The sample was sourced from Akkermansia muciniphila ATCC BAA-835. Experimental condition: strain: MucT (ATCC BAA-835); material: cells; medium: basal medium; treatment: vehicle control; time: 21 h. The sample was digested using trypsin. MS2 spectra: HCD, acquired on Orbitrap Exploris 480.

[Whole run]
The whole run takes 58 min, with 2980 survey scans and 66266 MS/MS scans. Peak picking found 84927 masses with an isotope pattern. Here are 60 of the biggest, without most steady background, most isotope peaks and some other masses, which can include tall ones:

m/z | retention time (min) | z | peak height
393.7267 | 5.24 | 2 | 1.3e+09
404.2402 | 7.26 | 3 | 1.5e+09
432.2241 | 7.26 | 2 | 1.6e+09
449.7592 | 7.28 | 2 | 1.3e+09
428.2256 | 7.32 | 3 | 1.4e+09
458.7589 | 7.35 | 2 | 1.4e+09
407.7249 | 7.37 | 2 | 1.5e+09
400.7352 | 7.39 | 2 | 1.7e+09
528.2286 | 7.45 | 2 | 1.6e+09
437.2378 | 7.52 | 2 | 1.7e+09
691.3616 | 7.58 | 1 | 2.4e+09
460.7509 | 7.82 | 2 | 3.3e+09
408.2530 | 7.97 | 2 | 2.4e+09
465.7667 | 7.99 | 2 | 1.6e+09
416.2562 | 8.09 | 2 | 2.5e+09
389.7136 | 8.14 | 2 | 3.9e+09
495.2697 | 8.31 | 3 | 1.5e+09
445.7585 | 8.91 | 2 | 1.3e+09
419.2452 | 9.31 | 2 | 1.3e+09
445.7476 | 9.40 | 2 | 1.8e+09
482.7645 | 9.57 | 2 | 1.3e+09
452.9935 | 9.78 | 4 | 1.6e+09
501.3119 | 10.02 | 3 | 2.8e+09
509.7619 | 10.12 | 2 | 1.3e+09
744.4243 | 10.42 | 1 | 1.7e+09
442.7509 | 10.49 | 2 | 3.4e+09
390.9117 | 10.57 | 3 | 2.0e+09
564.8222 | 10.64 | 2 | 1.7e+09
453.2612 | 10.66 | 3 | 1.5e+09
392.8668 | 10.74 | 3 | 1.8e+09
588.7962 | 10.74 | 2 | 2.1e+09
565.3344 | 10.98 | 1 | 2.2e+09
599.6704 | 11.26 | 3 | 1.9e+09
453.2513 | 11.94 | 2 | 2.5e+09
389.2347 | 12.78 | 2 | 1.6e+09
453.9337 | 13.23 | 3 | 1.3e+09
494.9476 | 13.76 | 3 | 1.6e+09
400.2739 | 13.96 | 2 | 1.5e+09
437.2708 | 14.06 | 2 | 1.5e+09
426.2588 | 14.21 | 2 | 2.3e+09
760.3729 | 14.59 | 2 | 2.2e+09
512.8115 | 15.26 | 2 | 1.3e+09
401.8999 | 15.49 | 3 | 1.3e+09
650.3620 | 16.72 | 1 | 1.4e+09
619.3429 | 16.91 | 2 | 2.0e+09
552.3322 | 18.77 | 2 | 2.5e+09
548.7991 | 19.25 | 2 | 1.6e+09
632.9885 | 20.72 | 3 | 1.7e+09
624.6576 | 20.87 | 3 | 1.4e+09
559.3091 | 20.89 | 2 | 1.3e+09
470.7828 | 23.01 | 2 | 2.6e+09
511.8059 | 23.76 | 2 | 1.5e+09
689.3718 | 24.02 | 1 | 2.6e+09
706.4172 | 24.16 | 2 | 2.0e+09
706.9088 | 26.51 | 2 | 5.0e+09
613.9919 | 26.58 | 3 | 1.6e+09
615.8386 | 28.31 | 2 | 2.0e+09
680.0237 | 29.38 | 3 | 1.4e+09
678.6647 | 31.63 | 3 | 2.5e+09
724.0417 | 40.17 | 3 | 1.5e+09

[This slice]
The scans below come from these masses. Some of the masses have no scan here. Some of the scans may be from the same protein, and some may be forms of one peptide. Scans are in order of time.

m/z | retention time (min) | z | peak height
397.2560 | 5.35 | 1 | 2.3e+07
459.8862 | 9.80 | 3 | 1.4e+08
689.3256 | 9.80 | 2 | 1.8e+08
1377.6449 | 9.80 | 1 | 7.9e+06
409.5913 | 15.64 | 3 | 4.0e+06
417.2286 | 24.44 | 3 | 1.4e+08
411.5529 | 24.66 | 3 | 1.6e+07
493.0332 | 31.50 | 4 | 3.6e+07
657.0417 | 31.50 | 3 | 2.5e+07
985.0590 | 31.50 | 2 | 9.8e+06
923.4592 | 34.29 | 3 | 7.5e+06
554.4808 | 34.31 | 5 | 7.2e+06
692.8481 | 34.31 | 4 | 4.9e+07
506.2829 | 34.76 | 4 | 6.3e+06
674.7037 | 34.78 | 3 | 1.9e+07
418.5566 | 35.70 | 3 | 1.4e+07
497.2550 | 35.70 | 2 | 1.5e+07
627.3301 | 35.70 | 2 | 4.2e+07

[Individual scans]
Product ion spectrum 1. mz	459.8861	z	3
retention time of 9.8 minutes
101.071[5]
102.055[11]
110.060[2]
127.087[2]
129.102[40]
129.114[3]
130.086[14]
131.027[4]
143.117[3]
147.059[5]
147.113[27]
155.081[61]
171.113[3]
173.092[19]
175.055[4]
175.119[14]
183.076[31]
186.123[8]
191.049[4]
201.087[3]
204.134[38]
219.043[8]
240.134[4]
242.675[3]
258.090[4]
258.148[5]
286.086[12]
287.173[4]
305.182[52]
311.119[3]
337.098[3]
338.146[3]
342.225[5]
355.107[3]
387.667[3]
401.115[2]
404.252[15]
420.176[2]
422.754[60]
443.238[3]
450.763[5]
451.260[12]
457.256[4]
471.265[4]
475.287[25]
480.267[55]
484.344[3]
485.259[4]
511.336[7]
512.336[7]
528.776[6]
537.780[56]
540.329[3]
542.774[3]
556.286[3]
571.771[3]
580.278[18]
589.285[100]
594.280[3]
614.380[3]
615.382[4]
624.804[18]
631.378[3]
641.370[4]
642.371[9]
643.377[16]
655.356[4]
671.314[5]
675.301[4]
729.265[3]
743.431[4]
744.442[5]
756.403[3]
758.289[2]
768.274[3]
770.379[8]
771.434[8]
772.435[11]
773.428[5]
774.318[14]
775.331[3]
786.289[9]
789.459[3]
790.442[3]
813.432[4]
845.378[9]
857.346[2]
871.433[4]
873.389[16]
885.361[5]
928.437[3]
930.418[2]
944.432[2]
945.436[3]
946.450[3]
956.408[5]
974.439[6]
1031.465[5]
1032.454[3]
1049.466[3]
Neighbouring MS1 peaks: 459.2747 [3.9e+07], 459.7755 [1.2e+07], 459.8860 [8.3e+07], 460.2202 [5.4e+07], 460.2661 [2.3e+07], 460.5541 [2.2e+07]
First choice: EACDDGRGVAVTGK 99%
From: succinate dehydrogenase (Amuc_0985, B2UQS9)
Ion assignments:
a1+	102.06
y1-H2O+	129.10
immonium R	129.11
y1-NH3+	130.09
int. VA-CO	143.12
int. AC-CO	147.06
y1+	147.11
int. VA	171.11
a2+	173.09
int. AC	175.06
b2-H2O+	183.08
y2-H2O+	186.12
int. CD-CO	191.05
b2+	201.09
y2+	204.13
int. CD	219.04
b3-H2O+	286.09
y3-H2O+	287.17
y3+	305.18
b4-H2O+	401.12
y4+	404.25
y9++	422.75
y10-H2O++	471.27
y5+	475.29
y10++	480.27
y11-H2O++	528.78
y11++	537.78
y12-H2O++	580.28
y12++	589.29
y13++	624.80
y7+	631.38
b7-H2O+	729.27
b8-H2O+	786.29

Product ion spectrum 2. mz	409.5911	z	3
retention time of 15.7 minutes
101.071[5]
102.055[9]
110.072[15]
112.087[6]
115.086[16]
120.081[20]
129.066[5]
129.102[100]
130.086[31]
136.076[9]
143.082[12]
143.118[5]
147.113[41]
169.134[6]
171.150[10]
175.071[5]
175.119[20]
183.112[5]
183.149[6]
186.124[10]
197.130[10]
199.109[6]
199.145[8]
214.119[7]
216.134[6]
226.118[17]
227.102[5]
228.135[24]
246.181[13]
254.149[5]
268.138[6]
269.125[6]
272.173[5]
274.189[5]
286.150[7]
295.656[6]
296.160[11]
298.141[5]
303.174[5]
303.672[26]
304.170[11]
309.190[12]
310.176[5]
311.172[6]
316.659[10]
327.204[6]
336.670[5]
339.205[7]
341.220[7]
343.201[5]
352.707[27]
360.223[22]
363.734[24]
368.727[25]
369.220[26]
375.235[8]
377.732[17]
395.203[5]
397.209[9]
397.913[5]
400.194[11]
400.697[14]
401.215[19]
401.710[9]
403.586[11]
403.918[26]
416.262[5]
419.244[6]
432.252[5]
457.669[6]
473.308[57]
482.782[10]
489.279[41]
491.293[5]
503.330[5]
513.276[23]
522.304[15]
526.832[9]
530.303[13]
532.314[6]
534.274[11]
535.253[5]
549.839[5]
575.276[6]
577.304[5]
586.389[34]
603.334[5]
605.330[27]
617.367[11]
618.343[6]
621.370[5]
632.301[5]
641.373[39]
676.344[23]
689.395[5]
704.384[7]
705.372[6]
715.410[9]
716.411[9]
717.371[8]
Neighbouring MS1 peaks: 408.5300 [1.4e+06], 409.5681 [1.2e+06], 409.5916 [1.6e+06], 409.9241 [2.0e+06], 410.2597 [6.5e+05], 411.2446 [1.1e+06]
First choice: ERINKLLNVK 99%
From: succinate dehydrogenase (Amuc_0985, B2UQS9)
Ion assignments:
a1+	102.06
immonium R-NH3	112.09
y1-H2O+	129.10
y1-NH3+	130.09
y1+	147.11
y2+	246.18
b2-H2O+	268.14
b2-NH3+	269.13
b2+	286.15
int. LNV	327.20
int. LLN	341.22
y3-NH3+	343.20
y3+	360.22
b6-H2O++	368.73
b6-NH3++	369.22
b6++	377.73
prec-H2O+++	403.59
prec-NH3+++	403.92
y4+	473.31
b8-NH3++	482.78
b8++	491.29
b4+	513.28
b9-NH3++	532.31
y5+	586.39
b5+	641.37

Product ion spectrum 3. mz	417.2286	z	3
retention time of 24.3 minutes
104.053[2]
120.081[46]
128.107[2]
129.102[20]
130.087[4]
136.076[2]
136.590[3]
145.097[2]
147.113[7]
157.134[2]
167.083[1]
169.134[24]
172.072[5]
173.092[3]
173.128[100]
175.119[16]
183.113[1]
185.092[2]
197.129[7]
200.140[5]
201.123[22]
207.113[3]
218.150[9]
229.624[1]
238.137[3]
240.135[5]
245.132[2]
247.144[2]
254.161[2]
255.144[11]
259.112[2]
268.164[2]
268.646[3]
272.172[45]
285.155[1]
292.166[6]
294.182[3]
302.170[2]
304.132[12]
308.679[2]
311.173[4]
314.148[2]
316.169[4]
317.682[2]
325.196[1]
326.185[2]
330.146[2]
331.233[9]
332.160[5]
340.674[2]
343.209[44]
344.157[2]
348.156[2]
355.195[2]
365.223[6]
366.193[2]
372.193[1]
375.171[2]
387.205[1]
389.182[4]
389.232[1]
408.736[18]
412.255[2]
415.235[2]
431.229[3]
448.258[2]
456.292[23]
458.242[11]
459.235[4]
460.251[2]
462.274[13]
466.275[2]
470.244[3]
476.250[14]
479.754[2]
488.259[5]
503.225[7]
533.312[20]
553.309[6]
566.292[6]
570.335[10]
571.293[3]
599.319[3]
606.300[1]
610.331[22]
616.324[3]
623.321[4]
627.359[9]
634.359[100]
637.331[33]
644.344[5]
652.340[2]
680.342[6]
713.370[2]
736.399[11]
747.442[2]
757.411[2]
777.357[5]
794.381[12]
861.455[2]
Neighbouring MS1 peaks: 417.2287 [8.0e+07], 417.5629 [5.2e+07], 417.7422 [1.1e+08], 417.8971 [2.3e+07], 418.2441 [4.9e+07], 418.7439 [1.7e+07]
First choice: KYPSFGNLAPR 99%
From: succinate dehydrogenase (Amuc_0985, B2UQS9)
Ion assignments:
immonium F	120.08
immonium Y	136.08
y2++	136.59
y1+	175.12
b4-H2O++	229.62
y2-H2O+	254.16
y2-NH3+	255.14
y2+	272.17
int. GNL	285.16
b2+	292.17
y3-H2O+	325.20
y3-NH3+	326.19
int. YPS-H2O	330.15
b6-NH3++	332.16
b6++	340.67
y3+	343.21
int. YPS	348.16
b3-NH3+	372.19
b7-NH3++	389.18
y8++	431.23
a4+	448.26
y4+	456.29
b4-H2O+	458.24
b4+	476.25
y9++	479.75
int. PSFGN	503.23
y5-NH3+	553.31
y5+	570.34
b5-NH3+	606.30
y6-NH3+	610.33
b5+	623.32
y6+	627.36
b6+	680.34
y7-NH3+	757.41
b7-NH3+	777.36
b7+	794.38
y8+	861.46
Probable second peptide in the scan: SLTAMLAK (2+), giving y1+ 147.11, b2+ 201.12, y2+ 218.15, b3+ 302.17, y3+ 331.23, y4+ 462.27, y5+ 533.31, y6+ 634.36, y7+ 747.44

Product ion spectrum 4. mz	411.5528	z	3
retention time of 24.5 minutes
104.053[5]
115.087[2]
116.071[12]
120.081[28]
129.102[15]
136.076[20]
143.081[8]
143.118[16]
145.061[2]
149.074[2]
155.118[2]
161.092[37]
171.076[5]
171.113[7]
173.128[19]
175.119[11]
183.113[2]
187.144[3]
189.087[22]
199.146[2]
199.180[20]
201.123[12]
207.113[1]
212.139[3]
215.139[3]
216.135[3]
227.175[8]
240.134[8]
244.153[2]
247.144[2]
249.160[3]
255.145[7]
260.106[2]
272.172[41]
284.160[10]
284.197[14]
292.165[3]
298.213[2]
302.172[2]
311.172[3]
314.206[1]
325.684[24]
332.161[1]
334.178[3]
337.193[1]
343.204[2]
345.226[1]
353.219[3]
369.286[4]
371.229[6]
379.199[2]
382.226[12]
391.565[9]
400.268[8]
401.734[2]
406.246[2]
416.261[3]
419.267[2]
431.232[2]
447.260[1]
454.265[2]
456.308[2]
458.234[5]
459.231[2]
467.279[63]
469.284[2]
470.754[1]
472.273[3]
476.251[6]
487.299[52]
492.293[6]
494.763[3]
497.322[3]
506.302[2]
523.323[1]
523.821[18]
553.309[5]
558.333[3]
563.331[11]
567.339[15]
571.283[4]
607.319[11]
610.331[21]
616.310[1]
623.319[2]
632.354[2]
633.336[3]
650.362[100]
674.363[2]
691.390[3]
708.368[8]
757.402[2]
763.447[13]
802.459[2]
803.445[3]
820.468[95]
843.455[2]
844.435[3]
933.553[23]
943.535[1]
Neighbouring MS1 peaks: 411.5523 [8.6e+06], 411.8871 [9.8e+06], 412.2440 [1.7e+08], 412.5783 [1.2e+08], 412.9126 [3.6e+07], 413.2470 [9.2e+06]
Relative to scan 3, this peptide measures about 17.03 Da lighter. The peaks in common include scan 3's b2+, b4+, b5+, y1+ and y2+. Moved by the same mass: that scan's y5+ to 553.31, y6+ to 610.33, y8+ to 844.44.
First choice: KYPSFGN(-nh3)LAPR 70%
From: succinate dehydrogenase (Amuc_0985, B2UQS9), if the peptide is right
Ion assignments:
immonium F	120.08
immonium Y	136.08
y1+	175.12
y2-NH3+	255.15
y2+	272.17
b2+	292.17
b6-NH3++	332.16
b4+	476.25
y5+	553.31
y6+	610.33
b5+	623.32
y7+	757.40
y8+	844.44

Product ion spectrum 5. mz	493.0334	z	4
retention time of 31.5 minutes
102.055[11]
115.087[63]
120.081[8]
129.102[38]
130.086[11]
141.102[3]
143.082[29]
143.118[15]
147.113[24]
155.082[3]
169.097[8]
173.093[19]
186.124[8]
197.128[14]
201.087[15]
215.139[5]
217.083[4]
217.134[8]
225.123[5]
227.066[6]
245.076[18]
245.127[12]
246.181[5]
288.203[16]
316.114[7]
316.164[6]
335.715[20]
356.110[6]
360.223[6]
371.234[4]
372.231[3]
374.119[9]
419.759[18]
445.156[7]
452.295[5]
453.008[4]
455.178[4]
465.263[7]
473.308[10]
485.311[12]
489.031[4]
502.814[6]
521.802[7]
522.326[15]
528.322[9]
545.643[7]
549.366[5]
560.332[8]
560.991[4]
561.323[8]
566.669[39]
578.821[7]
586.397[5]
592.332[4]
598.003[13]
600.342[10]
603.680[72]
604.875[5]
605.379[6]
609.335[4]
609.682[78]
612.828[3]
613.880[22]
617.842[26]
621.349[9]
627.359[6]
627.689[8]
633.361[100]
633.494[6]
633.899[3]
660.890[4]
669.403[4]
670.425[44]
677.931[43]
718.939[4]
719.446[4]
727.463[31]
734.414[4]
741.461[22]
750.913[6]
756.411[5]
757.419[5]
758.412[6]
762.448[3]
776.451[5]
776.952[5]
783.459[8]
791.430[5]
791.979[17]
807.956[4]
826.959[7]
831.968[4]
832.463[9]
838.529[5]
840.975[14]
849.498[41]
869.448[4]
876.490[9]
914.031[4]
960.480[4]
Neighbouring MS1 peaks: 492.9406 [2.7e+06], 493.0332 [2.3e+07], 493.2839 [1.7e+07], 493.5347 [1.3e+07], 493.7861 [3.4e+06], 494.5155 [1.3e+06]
Compared with scan 2, this peptide measures about 742.35 Da heavier. Recurring here: scan 2's y1+, y2+, y3+, y4+ and y5+.
First choice: AAEDEVKERINKLLNVK 99%
From: succinate dehydrogenase (Amuc_0985, B2UQS9)
Ion assignments:
immonium E	102.06
a2+	115.09
y1-H2O+	129.10
y1-NH3+	130.09
b2+	143.08
y1+	147.11
int. AE-CO	173.09
int. AE	201.09
int. ED-CO	217.08
int. ED-H2O	227.07
int. ED	245.08
y2+	246.18
int. AED	316.11
int. EDE-H2O	356.11
y3+	360.22
int. EDE	374.12
int. AEDE	445.16
y4+	473.31
y12+++	485.31
y13+++	528.32
y9++	549.37
y14+++	566.67
y5+	586.40
y10-H2O++	604.88
y10-H2O++ isotope	605.38
y15+++	609.68
y10++	613.88
y16+++	633.36
y11++	677.93
y12++	727.46
y13++	791.98
y14++	849.50

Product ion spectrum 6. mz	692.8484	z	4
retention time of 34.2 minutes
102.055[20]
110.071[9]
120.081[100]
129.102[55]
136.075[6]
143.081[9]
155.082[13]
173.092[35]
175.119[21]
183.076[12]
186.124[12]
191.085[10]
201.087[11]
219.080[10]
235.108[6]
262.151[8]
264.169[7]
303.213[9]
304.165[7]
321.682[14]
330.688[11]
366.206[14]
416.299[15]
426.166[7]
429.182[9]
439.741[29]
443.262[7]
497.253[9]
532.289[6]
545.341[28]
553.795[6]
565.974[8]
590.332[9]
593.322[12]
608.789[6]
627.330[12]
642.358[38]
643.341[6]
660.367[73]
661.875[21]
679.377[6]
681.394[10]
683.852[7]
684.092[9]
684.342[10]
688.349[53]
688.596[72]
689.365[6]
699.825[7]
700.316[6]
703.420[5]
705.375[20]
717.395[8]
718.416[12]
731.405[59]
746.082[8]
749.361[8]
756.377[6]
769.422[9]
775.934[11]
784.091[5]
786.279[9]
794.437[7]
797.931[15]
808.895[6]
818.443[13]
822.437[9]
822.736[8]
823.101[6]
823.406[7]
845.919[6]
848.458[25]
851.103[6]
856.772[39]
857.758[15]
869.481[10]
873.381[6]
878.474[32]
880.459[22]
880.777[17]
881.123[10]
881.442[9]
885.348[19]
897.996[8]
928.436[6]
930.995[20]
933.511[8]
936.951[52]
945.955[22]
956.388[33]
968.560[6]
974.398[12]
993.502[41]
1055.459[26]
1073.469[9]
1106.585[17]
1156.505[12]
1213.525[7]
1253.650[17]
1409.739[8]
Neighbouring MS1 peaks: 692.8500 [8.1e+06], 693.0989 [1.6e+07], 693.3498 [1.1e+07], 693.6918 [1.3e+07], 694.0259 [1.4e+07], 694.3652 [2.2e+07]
First choice: EACDDGRGVAVTGKGVFLDFADEIKR 99%
From: succinate dehydrogenase (Amuc_0985, B2UQS9)
Ion assignments:
a1+	102.06
immonium F	120.08
a2+	173.09
y1+	175.12
b2-H2O+	183.08
int. GK	186.12
b2+	201.09
y4-H2O++	264.17
y2+	303.21
int. GVF	304.17
y5-H2O++	321.68
y5++	330.69
y6++	366.21
y3+	416.30
y7++	439.74
y8++	497.25
y14+++	532.29
y4+	545.34
y9++	553.80
y15+++	565.97
y10++	627.33
y5-H2O+	642.36
y5-NH3+	643.34
y5+	660.37
prec-H2O++++	688.35
prec-NH3++++	688.60
b15-H2O++	699.83
b15-NH3++	700.32
y12++	705.38
y6+	731.41
b16-H2O++	749.36
y13++	769.42
y22+++	784.09
b8-H2O+	786.28
y14++	797.93
y23+++	822.44
y15++	848.46
y24+++	856.77
y7+	878.47
b9-H2O+	885.35
y16++	898.00
y17++	933.51
b19-H2O++	936.95
b19++	945.96
b10-H2O+	956.39
b10+	974.40
y8+	993.50
b11-H2O+	1055.46
b11+	1073.47
y9+	1106.59
b12-H2O+	1156.51
b13-H2O+	1213.53
y10+	1253.65
y12+	1409.74

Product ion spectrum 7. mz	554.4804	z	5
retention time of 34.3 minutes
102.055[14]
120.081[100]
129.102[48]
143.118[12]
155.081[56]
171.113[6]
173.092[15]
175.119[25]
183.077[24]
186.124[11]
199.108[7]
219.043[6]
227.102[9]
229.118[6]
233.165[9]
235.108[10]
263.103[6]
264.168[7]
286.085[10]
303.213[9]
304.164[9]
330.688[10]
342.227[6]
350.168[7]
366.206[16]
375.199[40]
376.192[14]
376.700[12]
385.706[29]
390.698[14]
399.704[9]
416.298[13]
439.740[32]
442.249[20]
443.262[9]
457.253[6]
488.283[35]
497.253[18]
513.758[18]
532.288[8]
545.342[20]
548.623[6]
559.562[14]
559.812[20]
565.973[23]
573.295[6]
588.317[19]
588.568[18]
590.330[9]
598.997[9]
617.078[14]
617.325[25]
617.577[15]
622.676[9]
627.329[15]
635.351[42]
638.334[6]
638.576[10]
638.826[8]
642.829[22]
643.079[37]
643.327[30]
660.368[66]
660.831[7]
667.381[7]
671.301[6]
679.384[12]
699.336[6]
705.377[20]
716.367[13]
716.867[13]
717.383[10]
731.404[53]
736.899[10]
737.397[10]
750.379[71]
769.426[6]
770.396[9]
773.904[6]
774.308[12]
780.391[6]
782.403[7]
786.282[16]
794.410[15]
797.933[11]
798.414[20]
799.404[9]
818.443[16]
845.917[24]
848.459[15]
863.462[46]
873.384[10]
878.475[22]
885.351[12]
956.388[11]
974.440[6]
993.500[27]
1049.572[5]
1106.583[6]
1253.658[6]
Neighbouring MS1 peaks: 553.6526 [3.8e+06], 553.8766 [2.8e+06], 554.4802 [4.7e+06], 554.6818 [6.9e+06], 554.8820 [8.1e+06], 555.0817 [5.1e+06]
The same neutral mass as scan 6, in a different charge state and at about the same time. Shared peaks include that scan's y10+, y10++, y12++, y13++, y14++, y14+++, y15++ and y15+++.
First choice: EACDDGRGVAVTGKGVFLDFADEIKR 99%
From: succinate dehydrogenase (Amuc_0985, B2UQS9)
Ion assignments:
a1+	102.06
immonium F	120.08
a2+	173.09
y1+	175.12
b2-H2O+	183.08
y4-H2O++	264.17
b3-H2O+	286.09
y2+	303.21
int. GVF	304.16
y5++	330.69
y6++	366.21
y3+	416.30
y7++	439.74
y8++	497.25
y14+++	532.29
y4+	545.34
y15+++	565.97
y16+++	599.00
y17+++	622.68
y10++	627.33
y5+	660.37
y12++	705.38
y6+	731.40
y13++	769.43
b8-H2O+	786.28
y14++	797.93
y15++	848.46
y7+	878.48
b9-H2O+	885.35
b10-H2O+	956.39
y8+	993.50
y9+	1106.58
y10+	1253.66

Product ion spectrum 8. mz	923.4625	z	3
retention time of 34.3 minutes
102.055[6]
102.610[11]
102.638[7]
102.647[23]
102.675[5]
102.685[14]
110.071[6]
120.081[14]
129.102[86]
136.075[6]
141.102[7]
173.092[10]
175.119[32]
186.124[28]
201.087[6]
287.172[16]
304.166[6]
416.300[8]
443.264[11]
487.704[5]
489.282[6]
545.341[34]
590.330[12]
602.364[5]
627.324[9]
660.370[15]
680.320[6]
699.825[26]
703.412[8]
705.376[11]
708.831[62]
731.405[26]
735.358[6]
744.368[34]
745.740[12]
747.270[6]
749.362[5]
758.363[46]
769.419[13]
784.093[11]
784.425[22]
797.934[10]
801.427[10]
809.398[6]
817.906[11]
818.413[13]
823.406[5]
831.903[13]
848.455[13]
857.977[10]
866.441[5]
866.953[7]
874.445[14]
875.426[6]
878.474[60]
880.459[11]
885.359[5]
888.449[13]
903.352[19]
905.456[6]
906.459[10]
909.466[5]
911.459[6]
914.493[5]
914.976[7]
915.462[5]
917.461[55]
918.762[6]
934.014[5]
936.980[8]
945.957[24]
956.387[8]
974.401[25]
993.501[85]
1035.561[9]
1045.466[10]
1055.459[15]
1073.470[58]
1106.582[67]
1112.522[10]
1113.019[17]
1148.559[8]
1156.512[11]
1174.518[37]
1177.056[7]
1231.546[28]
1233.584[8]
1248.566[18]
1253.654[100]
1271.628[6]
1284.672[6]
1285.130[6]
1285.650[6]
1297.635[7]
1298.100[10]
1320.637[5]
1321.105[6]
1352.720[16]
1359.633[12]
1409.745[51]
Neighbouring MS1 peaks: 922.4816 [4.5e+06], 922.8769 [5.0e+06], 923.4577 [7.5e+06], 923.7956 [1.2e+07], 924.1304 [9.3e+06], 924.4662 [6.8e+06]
The same neutral mass as scan 7, in a different charge state and at about the same time. The peaks in common include scan 7's y8+, y9+, y10+, y10++, y12++, y13++, y14++ and y15++.
First choice: EACDDGRGVAVTGKGVFLDFADEIKR 99%
From: succinate dehydrogenase (Amuc_0985, B2UQS9)
Ion assignments:
a1+	102.06
immonium F	120.08
a2+	173.09
y1+	175.12
int. GK	186.12
b2+	201.09
int. TGK	287.17
int. GVF	304.17
y3+	416.30
b10++	487.70
y4+	545.34
y10++	627.32
y5+	660.37
b14++	680.32
b15-H2O++	699.83
y12++	705.38
b15++	708.83
y6+	731.41
b7+	747.27
b16-H2O++	749.36
b16++	758.36
y13++	769.42
y14++	797.93
b17++	831.90
y15++	848.46
y7+	878.47
b9-H2O+	885.36
b18++	888.45
prec-H2O+++	917.46
b19++	945.96
b10-H2O+	956.39
b10+	974.40
y8+	993.50
b11-H2O+	1055.46
b11+	1073.47
y9+	1106.58
b22++	1112.52
b22++ isotope	1113.02
b12-H2O+	1156.51
b12+	1174.52
b13+	1231.55
b24++	1233.58
y10+	1253.65
b25++	1297.64
y11+	1352.72
b14+	1359.63
y12+	1409.75

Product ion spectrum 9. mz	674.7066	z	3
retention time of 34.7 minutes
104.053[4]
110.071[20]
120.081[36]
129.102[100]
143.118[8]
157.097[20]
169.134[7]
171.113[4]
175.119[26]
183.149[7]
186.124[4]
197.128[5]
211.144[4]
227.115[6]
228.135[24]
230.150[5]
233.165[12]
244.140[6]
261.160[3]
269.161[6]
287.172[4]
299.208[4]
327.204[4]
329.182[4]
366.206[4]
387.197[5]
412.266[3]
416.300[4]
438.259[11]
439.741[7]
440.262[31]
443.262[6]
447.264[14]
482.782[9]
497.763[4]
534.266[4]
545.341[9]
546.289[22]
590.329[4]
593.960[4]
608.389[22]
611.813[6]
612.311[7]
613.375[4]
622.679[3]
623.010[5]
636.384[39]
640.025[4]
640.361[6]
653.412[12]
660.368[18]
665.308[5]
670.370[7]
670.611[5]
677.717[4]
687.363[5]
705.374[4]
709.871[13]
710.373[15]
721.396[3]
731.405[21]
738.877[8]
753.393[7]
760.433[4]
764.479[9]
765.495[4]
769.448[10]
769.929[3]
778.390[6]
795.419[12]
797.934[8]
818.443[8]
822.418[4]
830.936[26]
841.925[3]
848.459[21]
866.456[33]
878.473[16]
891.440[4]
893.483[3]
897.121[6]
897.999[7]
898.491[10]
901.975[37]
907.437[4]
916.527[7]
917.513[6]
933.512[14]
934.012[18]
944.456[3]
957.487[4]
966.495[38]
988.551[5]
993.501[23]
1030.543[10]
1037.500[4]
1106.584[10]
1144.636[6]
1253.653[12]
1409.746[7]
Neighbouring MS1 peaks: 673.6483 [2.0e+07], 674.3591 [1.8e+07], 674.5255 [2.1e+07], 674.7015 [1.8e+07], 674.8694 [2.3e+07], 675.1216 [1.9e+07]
Relative to scan 6, this peptide measures about 746.27 Da lighter. Recurring here: that scan's y9+, y10+, y12+, y12++, y14++, y15++, y16++ and y17++. Shifted by that mass: scan 6's b10+ to 228.14 (b3+ here), b11+ to 327.20 (b4+ here).
First choice: GVAVTGKGVFLDFADEIKR 99%
From: succinate dehydrogenase (Amuc_0985, B2UQS9)
Ion assignments:
immonium F	120.08
a2+	129.10
b2+	157.10
y1+	175.12
b3+	228.14
int. TGK-H2O	269.16
int. TGK	287.17
a4+	299.21
b4+	327.20
int. AVTG	329.18
y6++	366.21
y3+	416.30
y7++	439.74
y4+	545.34
y17+++	622.68
y17+++ isotope	623.01
y5+	660.37
y12++	705.37
y6+	731.41
y14++	797.93
y15++	848.46
y7+	878.47
y16++	898.00
b10+	916.53
y17++	933.51
y17++ isotope	934.01
y8+	993.50
y9+	1106.58
b12+	1144.64
y10+	1253.65
y12+	1409.75
Probable second peptide in the scan: SRPVPVKEAAALYRLHELMFPDR (4+), giving b2+ 244.14, y3+ 387.20, b4+ 440.26, y4+ 534.27, b6+ 636.38, y5+ 665.31, b7+ 764.48, y6+ 778.39, y7+ 907.44

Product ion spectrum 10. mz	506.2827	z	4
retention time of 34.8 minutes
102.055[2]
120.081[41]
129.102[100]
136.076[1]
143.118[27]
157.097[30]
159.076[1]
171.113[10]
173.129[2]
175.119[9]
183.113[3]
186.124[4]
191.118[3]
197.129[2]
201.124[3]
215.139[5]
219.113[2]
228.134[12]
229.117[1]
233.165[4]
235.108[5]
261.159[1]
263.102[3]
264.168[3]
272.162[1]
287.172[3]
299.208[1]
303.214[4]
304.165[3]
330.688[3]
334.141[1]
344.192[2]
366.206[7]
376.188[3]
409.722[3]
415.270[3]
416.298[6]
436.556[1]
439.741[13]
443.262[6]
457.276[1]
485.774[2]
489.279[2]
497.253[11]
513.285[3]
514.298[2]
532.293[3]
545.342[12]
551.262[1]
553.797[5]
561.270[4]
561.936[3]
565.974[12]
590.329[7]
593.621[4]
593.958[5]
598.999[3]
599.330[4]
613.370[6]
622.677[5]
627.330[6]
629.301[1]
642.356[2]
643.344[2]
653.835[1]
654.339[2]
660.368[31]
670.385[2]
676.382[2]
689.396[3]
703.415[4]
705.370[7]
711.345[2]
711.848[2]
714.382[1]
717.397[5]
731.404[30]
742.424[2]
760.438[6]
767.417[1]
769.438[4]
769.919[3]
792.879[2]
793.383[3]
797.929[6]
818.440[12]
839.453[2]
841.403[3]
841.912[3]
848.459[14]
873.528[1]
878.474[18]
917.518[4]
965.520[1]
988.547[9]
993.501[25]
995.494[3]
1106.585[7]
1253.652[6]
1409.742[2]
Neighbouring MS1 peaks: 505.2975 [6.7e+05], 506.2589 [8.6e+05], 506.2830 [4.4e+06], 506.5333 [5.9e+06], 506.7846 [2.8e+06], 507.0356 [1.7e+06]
The same neutral mass as scan 9, at another charge and at about the same time. Shared peaks include scan 9's y8+, y9+, y10+, y12+, y12++, y14++, y15++ and y17+++.
First choice: GVAVTGKGVFLDFADEIKR 99%
From: succinate dehydrogenase (Amuc_0985, B2UQS9)
Ion assignments:
immonium E	102.06
immonium F	120.08
a2+	129.10
int. VA-CO	143.12
b2+	157.10
int. TG	159.08
int. VA	171.11
int. VT-CO	173.13
y1+	175.12
int. VT-H2O	183.11
int. GK	186.12
int. FA-CO	191.12
int. VT	201.12
int. FA	219.11
b3+	228.13
int. LD	229.12
int. FL-CO	233.17
int. DF-CO	235.11
int. FL	261.16
int. DF	263.10
y4-H2O++	264.17
int. AVT	272.16
int. TGK	287.17
y2+	303.21
int. GVF	304.17
y5++	330.69
int. DFA	334.14
int. TGKG	344.19
y6++	366.21
int. FLD	376.19
y3+	416.30
y7++	439.74
y8++	497.25
y13+++	513.29
y14+++	532.29
y4+	545.34
y9++	553.80
y15+++	565.97
y16+++	599.00
y16+++ isotope	599.33
b7+	613.37
y17+++	622.68
y10++	627.33
y5-H2O+	642.36
y5-NH3+	643.34
y5+	660.37
b8+	670.39
y12++	705.37
y6-NH3+	714.38
y6+	731.40
y14++	797.93
y15-H2O++	839.45
y15++	848.46
y7+	878.47
y8+	993.50
y9+	1106.59
y10+	1253.65
y12+	1409.74

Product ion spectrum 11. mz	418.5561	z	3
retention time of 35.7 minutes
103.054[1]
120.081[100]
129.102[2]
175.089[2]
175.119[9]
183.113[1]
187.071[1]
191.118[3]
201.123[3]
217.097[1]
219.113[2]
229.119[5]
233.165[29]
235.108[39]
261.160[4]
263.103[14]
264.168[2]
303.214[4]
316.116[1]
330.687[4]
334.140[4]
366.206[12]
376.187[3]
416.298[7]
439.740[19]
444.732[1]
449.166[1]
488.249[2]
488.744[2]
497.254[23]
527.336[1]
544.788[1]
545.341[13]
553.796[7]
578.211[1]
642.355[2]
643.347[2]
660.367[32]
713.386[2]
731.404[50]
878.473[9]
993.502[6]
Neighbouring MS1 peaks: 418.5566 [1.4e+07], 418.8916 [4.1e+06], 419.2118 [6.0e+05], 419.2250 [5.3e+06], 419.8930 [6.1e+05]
Compared with scan 9, this peptide measures about 768.45 Da lighter. Shared peaks include scan 9's y3+, y4+, y5+, y6+, y6++, y7+, y7++ and y8+. Moved by the same mass: that scan's b12+ to 376.19 (b3+ here).
First choice: FLDFADEIKR 99%
From: succinate dehydrogenase (Amuc_0985, B2UQS9)
Ion assignments:
immonium F	120.08
y1+	175.12
int. AD	187.07
int. FA-CO	191.12
int. LD-CO	201.12
int. FA	219.11
int. LD	229.12
a2+	233.17
int. DF-CO	235.11
b2+	261.16
int. DF	263.10
y4-H2O++	264.17
y2+	303.21
int. ADE	316.12
y5++	330.69
int. DFA	334.14
y6++	366.21
b3+	376.19
y3+	416.30
y7++	439.74
int. DFAD	449.17
y8-H2O++	488.25
y8-NH3++	488.74
y8++	497.25
y9-H2O++	544.79
y4+	545.34
y9++	553.80
y5-H2O+	642.36
y5-NH3+	643.35
y5+	660.37
y6+	731.40
y7+	878.47
y8+	993.50

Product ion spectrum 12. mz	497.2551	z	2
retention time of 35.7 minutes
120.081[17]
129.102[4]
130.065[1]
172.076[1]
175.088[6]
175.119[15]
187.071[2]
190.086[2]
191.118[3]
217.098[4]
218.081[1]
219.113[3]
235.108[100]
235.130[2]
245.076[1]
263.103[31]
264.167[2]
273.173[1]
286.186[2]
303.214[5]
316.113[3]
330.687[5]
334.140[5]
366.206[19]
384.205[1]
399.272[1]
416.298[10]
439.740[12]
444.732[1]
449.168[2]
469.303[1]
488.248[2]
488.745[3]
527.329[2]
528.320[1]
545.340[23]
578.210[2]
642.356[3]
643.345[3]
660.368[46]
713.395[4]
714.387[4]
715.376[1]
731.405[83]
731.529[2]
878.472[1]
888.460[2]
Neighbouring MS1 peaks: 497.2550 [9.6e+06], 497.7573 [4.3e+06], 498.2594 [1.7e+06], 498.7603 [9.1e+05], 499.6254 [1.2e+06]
Relative to scan 11, the neutral mass is about 260.15 Da lighter. The two peak together, so the shorter may have broken off the longer in the ion source. The peaks in common include scan 11's y3+, y4+, y5+, y5++, y6+, y6++, y7+ and y7++.
First choice: DFADEIKR 99%
From: succinate dehydrogenase (Amuc_0985, B2UQS9)
Ion assignments:
immonium F	120.08
y1+	175.12
int. AD	187.07
int. FA-CO	191.12
int. FA	219.11
a2+	235.11
int. DE	245.08
b2+	263.10
y4-H2O++	264.17
y4++	273.17
y2-NH3+	286.19
y2+	303.21
int. ADE	316.11
y5++	330.69
b3+	334.14
y6++	366.21
y3-NH3+	399.27
y3+	416.30
y7++	439.74
b4+	449.17
prec-H2O++	488.25
prec-NH3++	488.75
y4-H2O+	527.33
y4-NH3+	528.32
y4+	545.34
b5+	578.21
y5-H2O+	642.36
y5-NH3+	643.35
y5+	660.37
y6-H2O+	713.40
y6+	731.41
y7+	878.47

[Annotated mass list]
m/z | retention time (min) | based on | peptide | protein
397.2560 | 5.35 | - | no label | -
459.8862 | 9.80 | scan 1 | EACDDGRGVAVTGK | succinate dehydrogenase (B2UQS9)
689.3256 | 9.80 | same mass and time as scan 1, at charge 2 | EACDDGRGVAVTGK | succinate dehydrogenase (B2UQS9)
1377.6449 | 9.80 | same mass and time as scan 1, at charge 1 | EACDDGRGVAVTGK | succinate dehydrogenase (B2UQS9)
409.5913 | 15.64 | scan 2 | ERINKLLNVK | succinate dehydrogenase (B2UQS9)
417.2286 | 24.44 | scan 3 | KYPSFGNLAPR | succinate dehydrogenase (B2UQS9)
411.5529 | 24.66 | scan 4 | KYPSFGN(-nh3)LAPR (uncertain) | succinate dehydrogenase (B2UQS9), if the peptide is right
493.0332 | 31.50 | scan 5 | AAEDEVKERINKLLNVK | succinate dehydrogenase (B2UQS9)
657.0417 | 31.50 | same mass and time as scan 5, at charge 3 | AAEDEVKERINKLLNVK | succinate dehydrogenase (B2UQS9)
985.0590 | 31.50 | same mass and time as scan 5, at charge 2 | AAEDEVKERINKLLNVK | succinate dehydrogenase (B2UQS9)
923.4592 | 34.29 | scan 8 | EACDDGRGVAVTGKGVFLDFADEIKR | succinate dehydrogenase (B2UQS9)
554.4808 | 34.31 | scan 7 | EACDDGRGVAVTGKGVFLDFADEIKR | succinate dehydrogenase (B2UQS9)
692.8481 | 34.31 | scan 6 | EACDDGRGVAVTGKGVFLDFADEIKR | succinate dehydrogenase (B2UQS9)
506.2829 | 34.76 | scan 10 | GVAVTGKGVFLDFADEIKR | succinate dehydrogenase (B2UQS9)
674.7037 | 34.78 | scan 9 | GVAVTGKGVFLDFADEIKR | succinate dehydrogenase (B2UQS9)
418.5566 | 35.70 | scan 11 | FLDFADEIKR | succinate dehydrogenase (B2UQS9)
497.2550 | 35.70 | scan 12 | DFADEIKR | succinate dehydrogenase (B2UQS9)
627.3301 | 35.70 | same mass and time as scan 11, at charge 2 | FLDFADEIKR | succinate dehydrogenase (B2UQS9)

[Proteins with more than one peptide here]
- Scans 1, 2, 3, 5, 6, 7, 8, 9, 10, 11 and 12: 8 peptides of succinate dehydrogenase (Amuc_0985, B2UQS9). These scans cover residues 335-345, 354-379 and 492-508 of its 652 residues. Scan 4 may belong here too.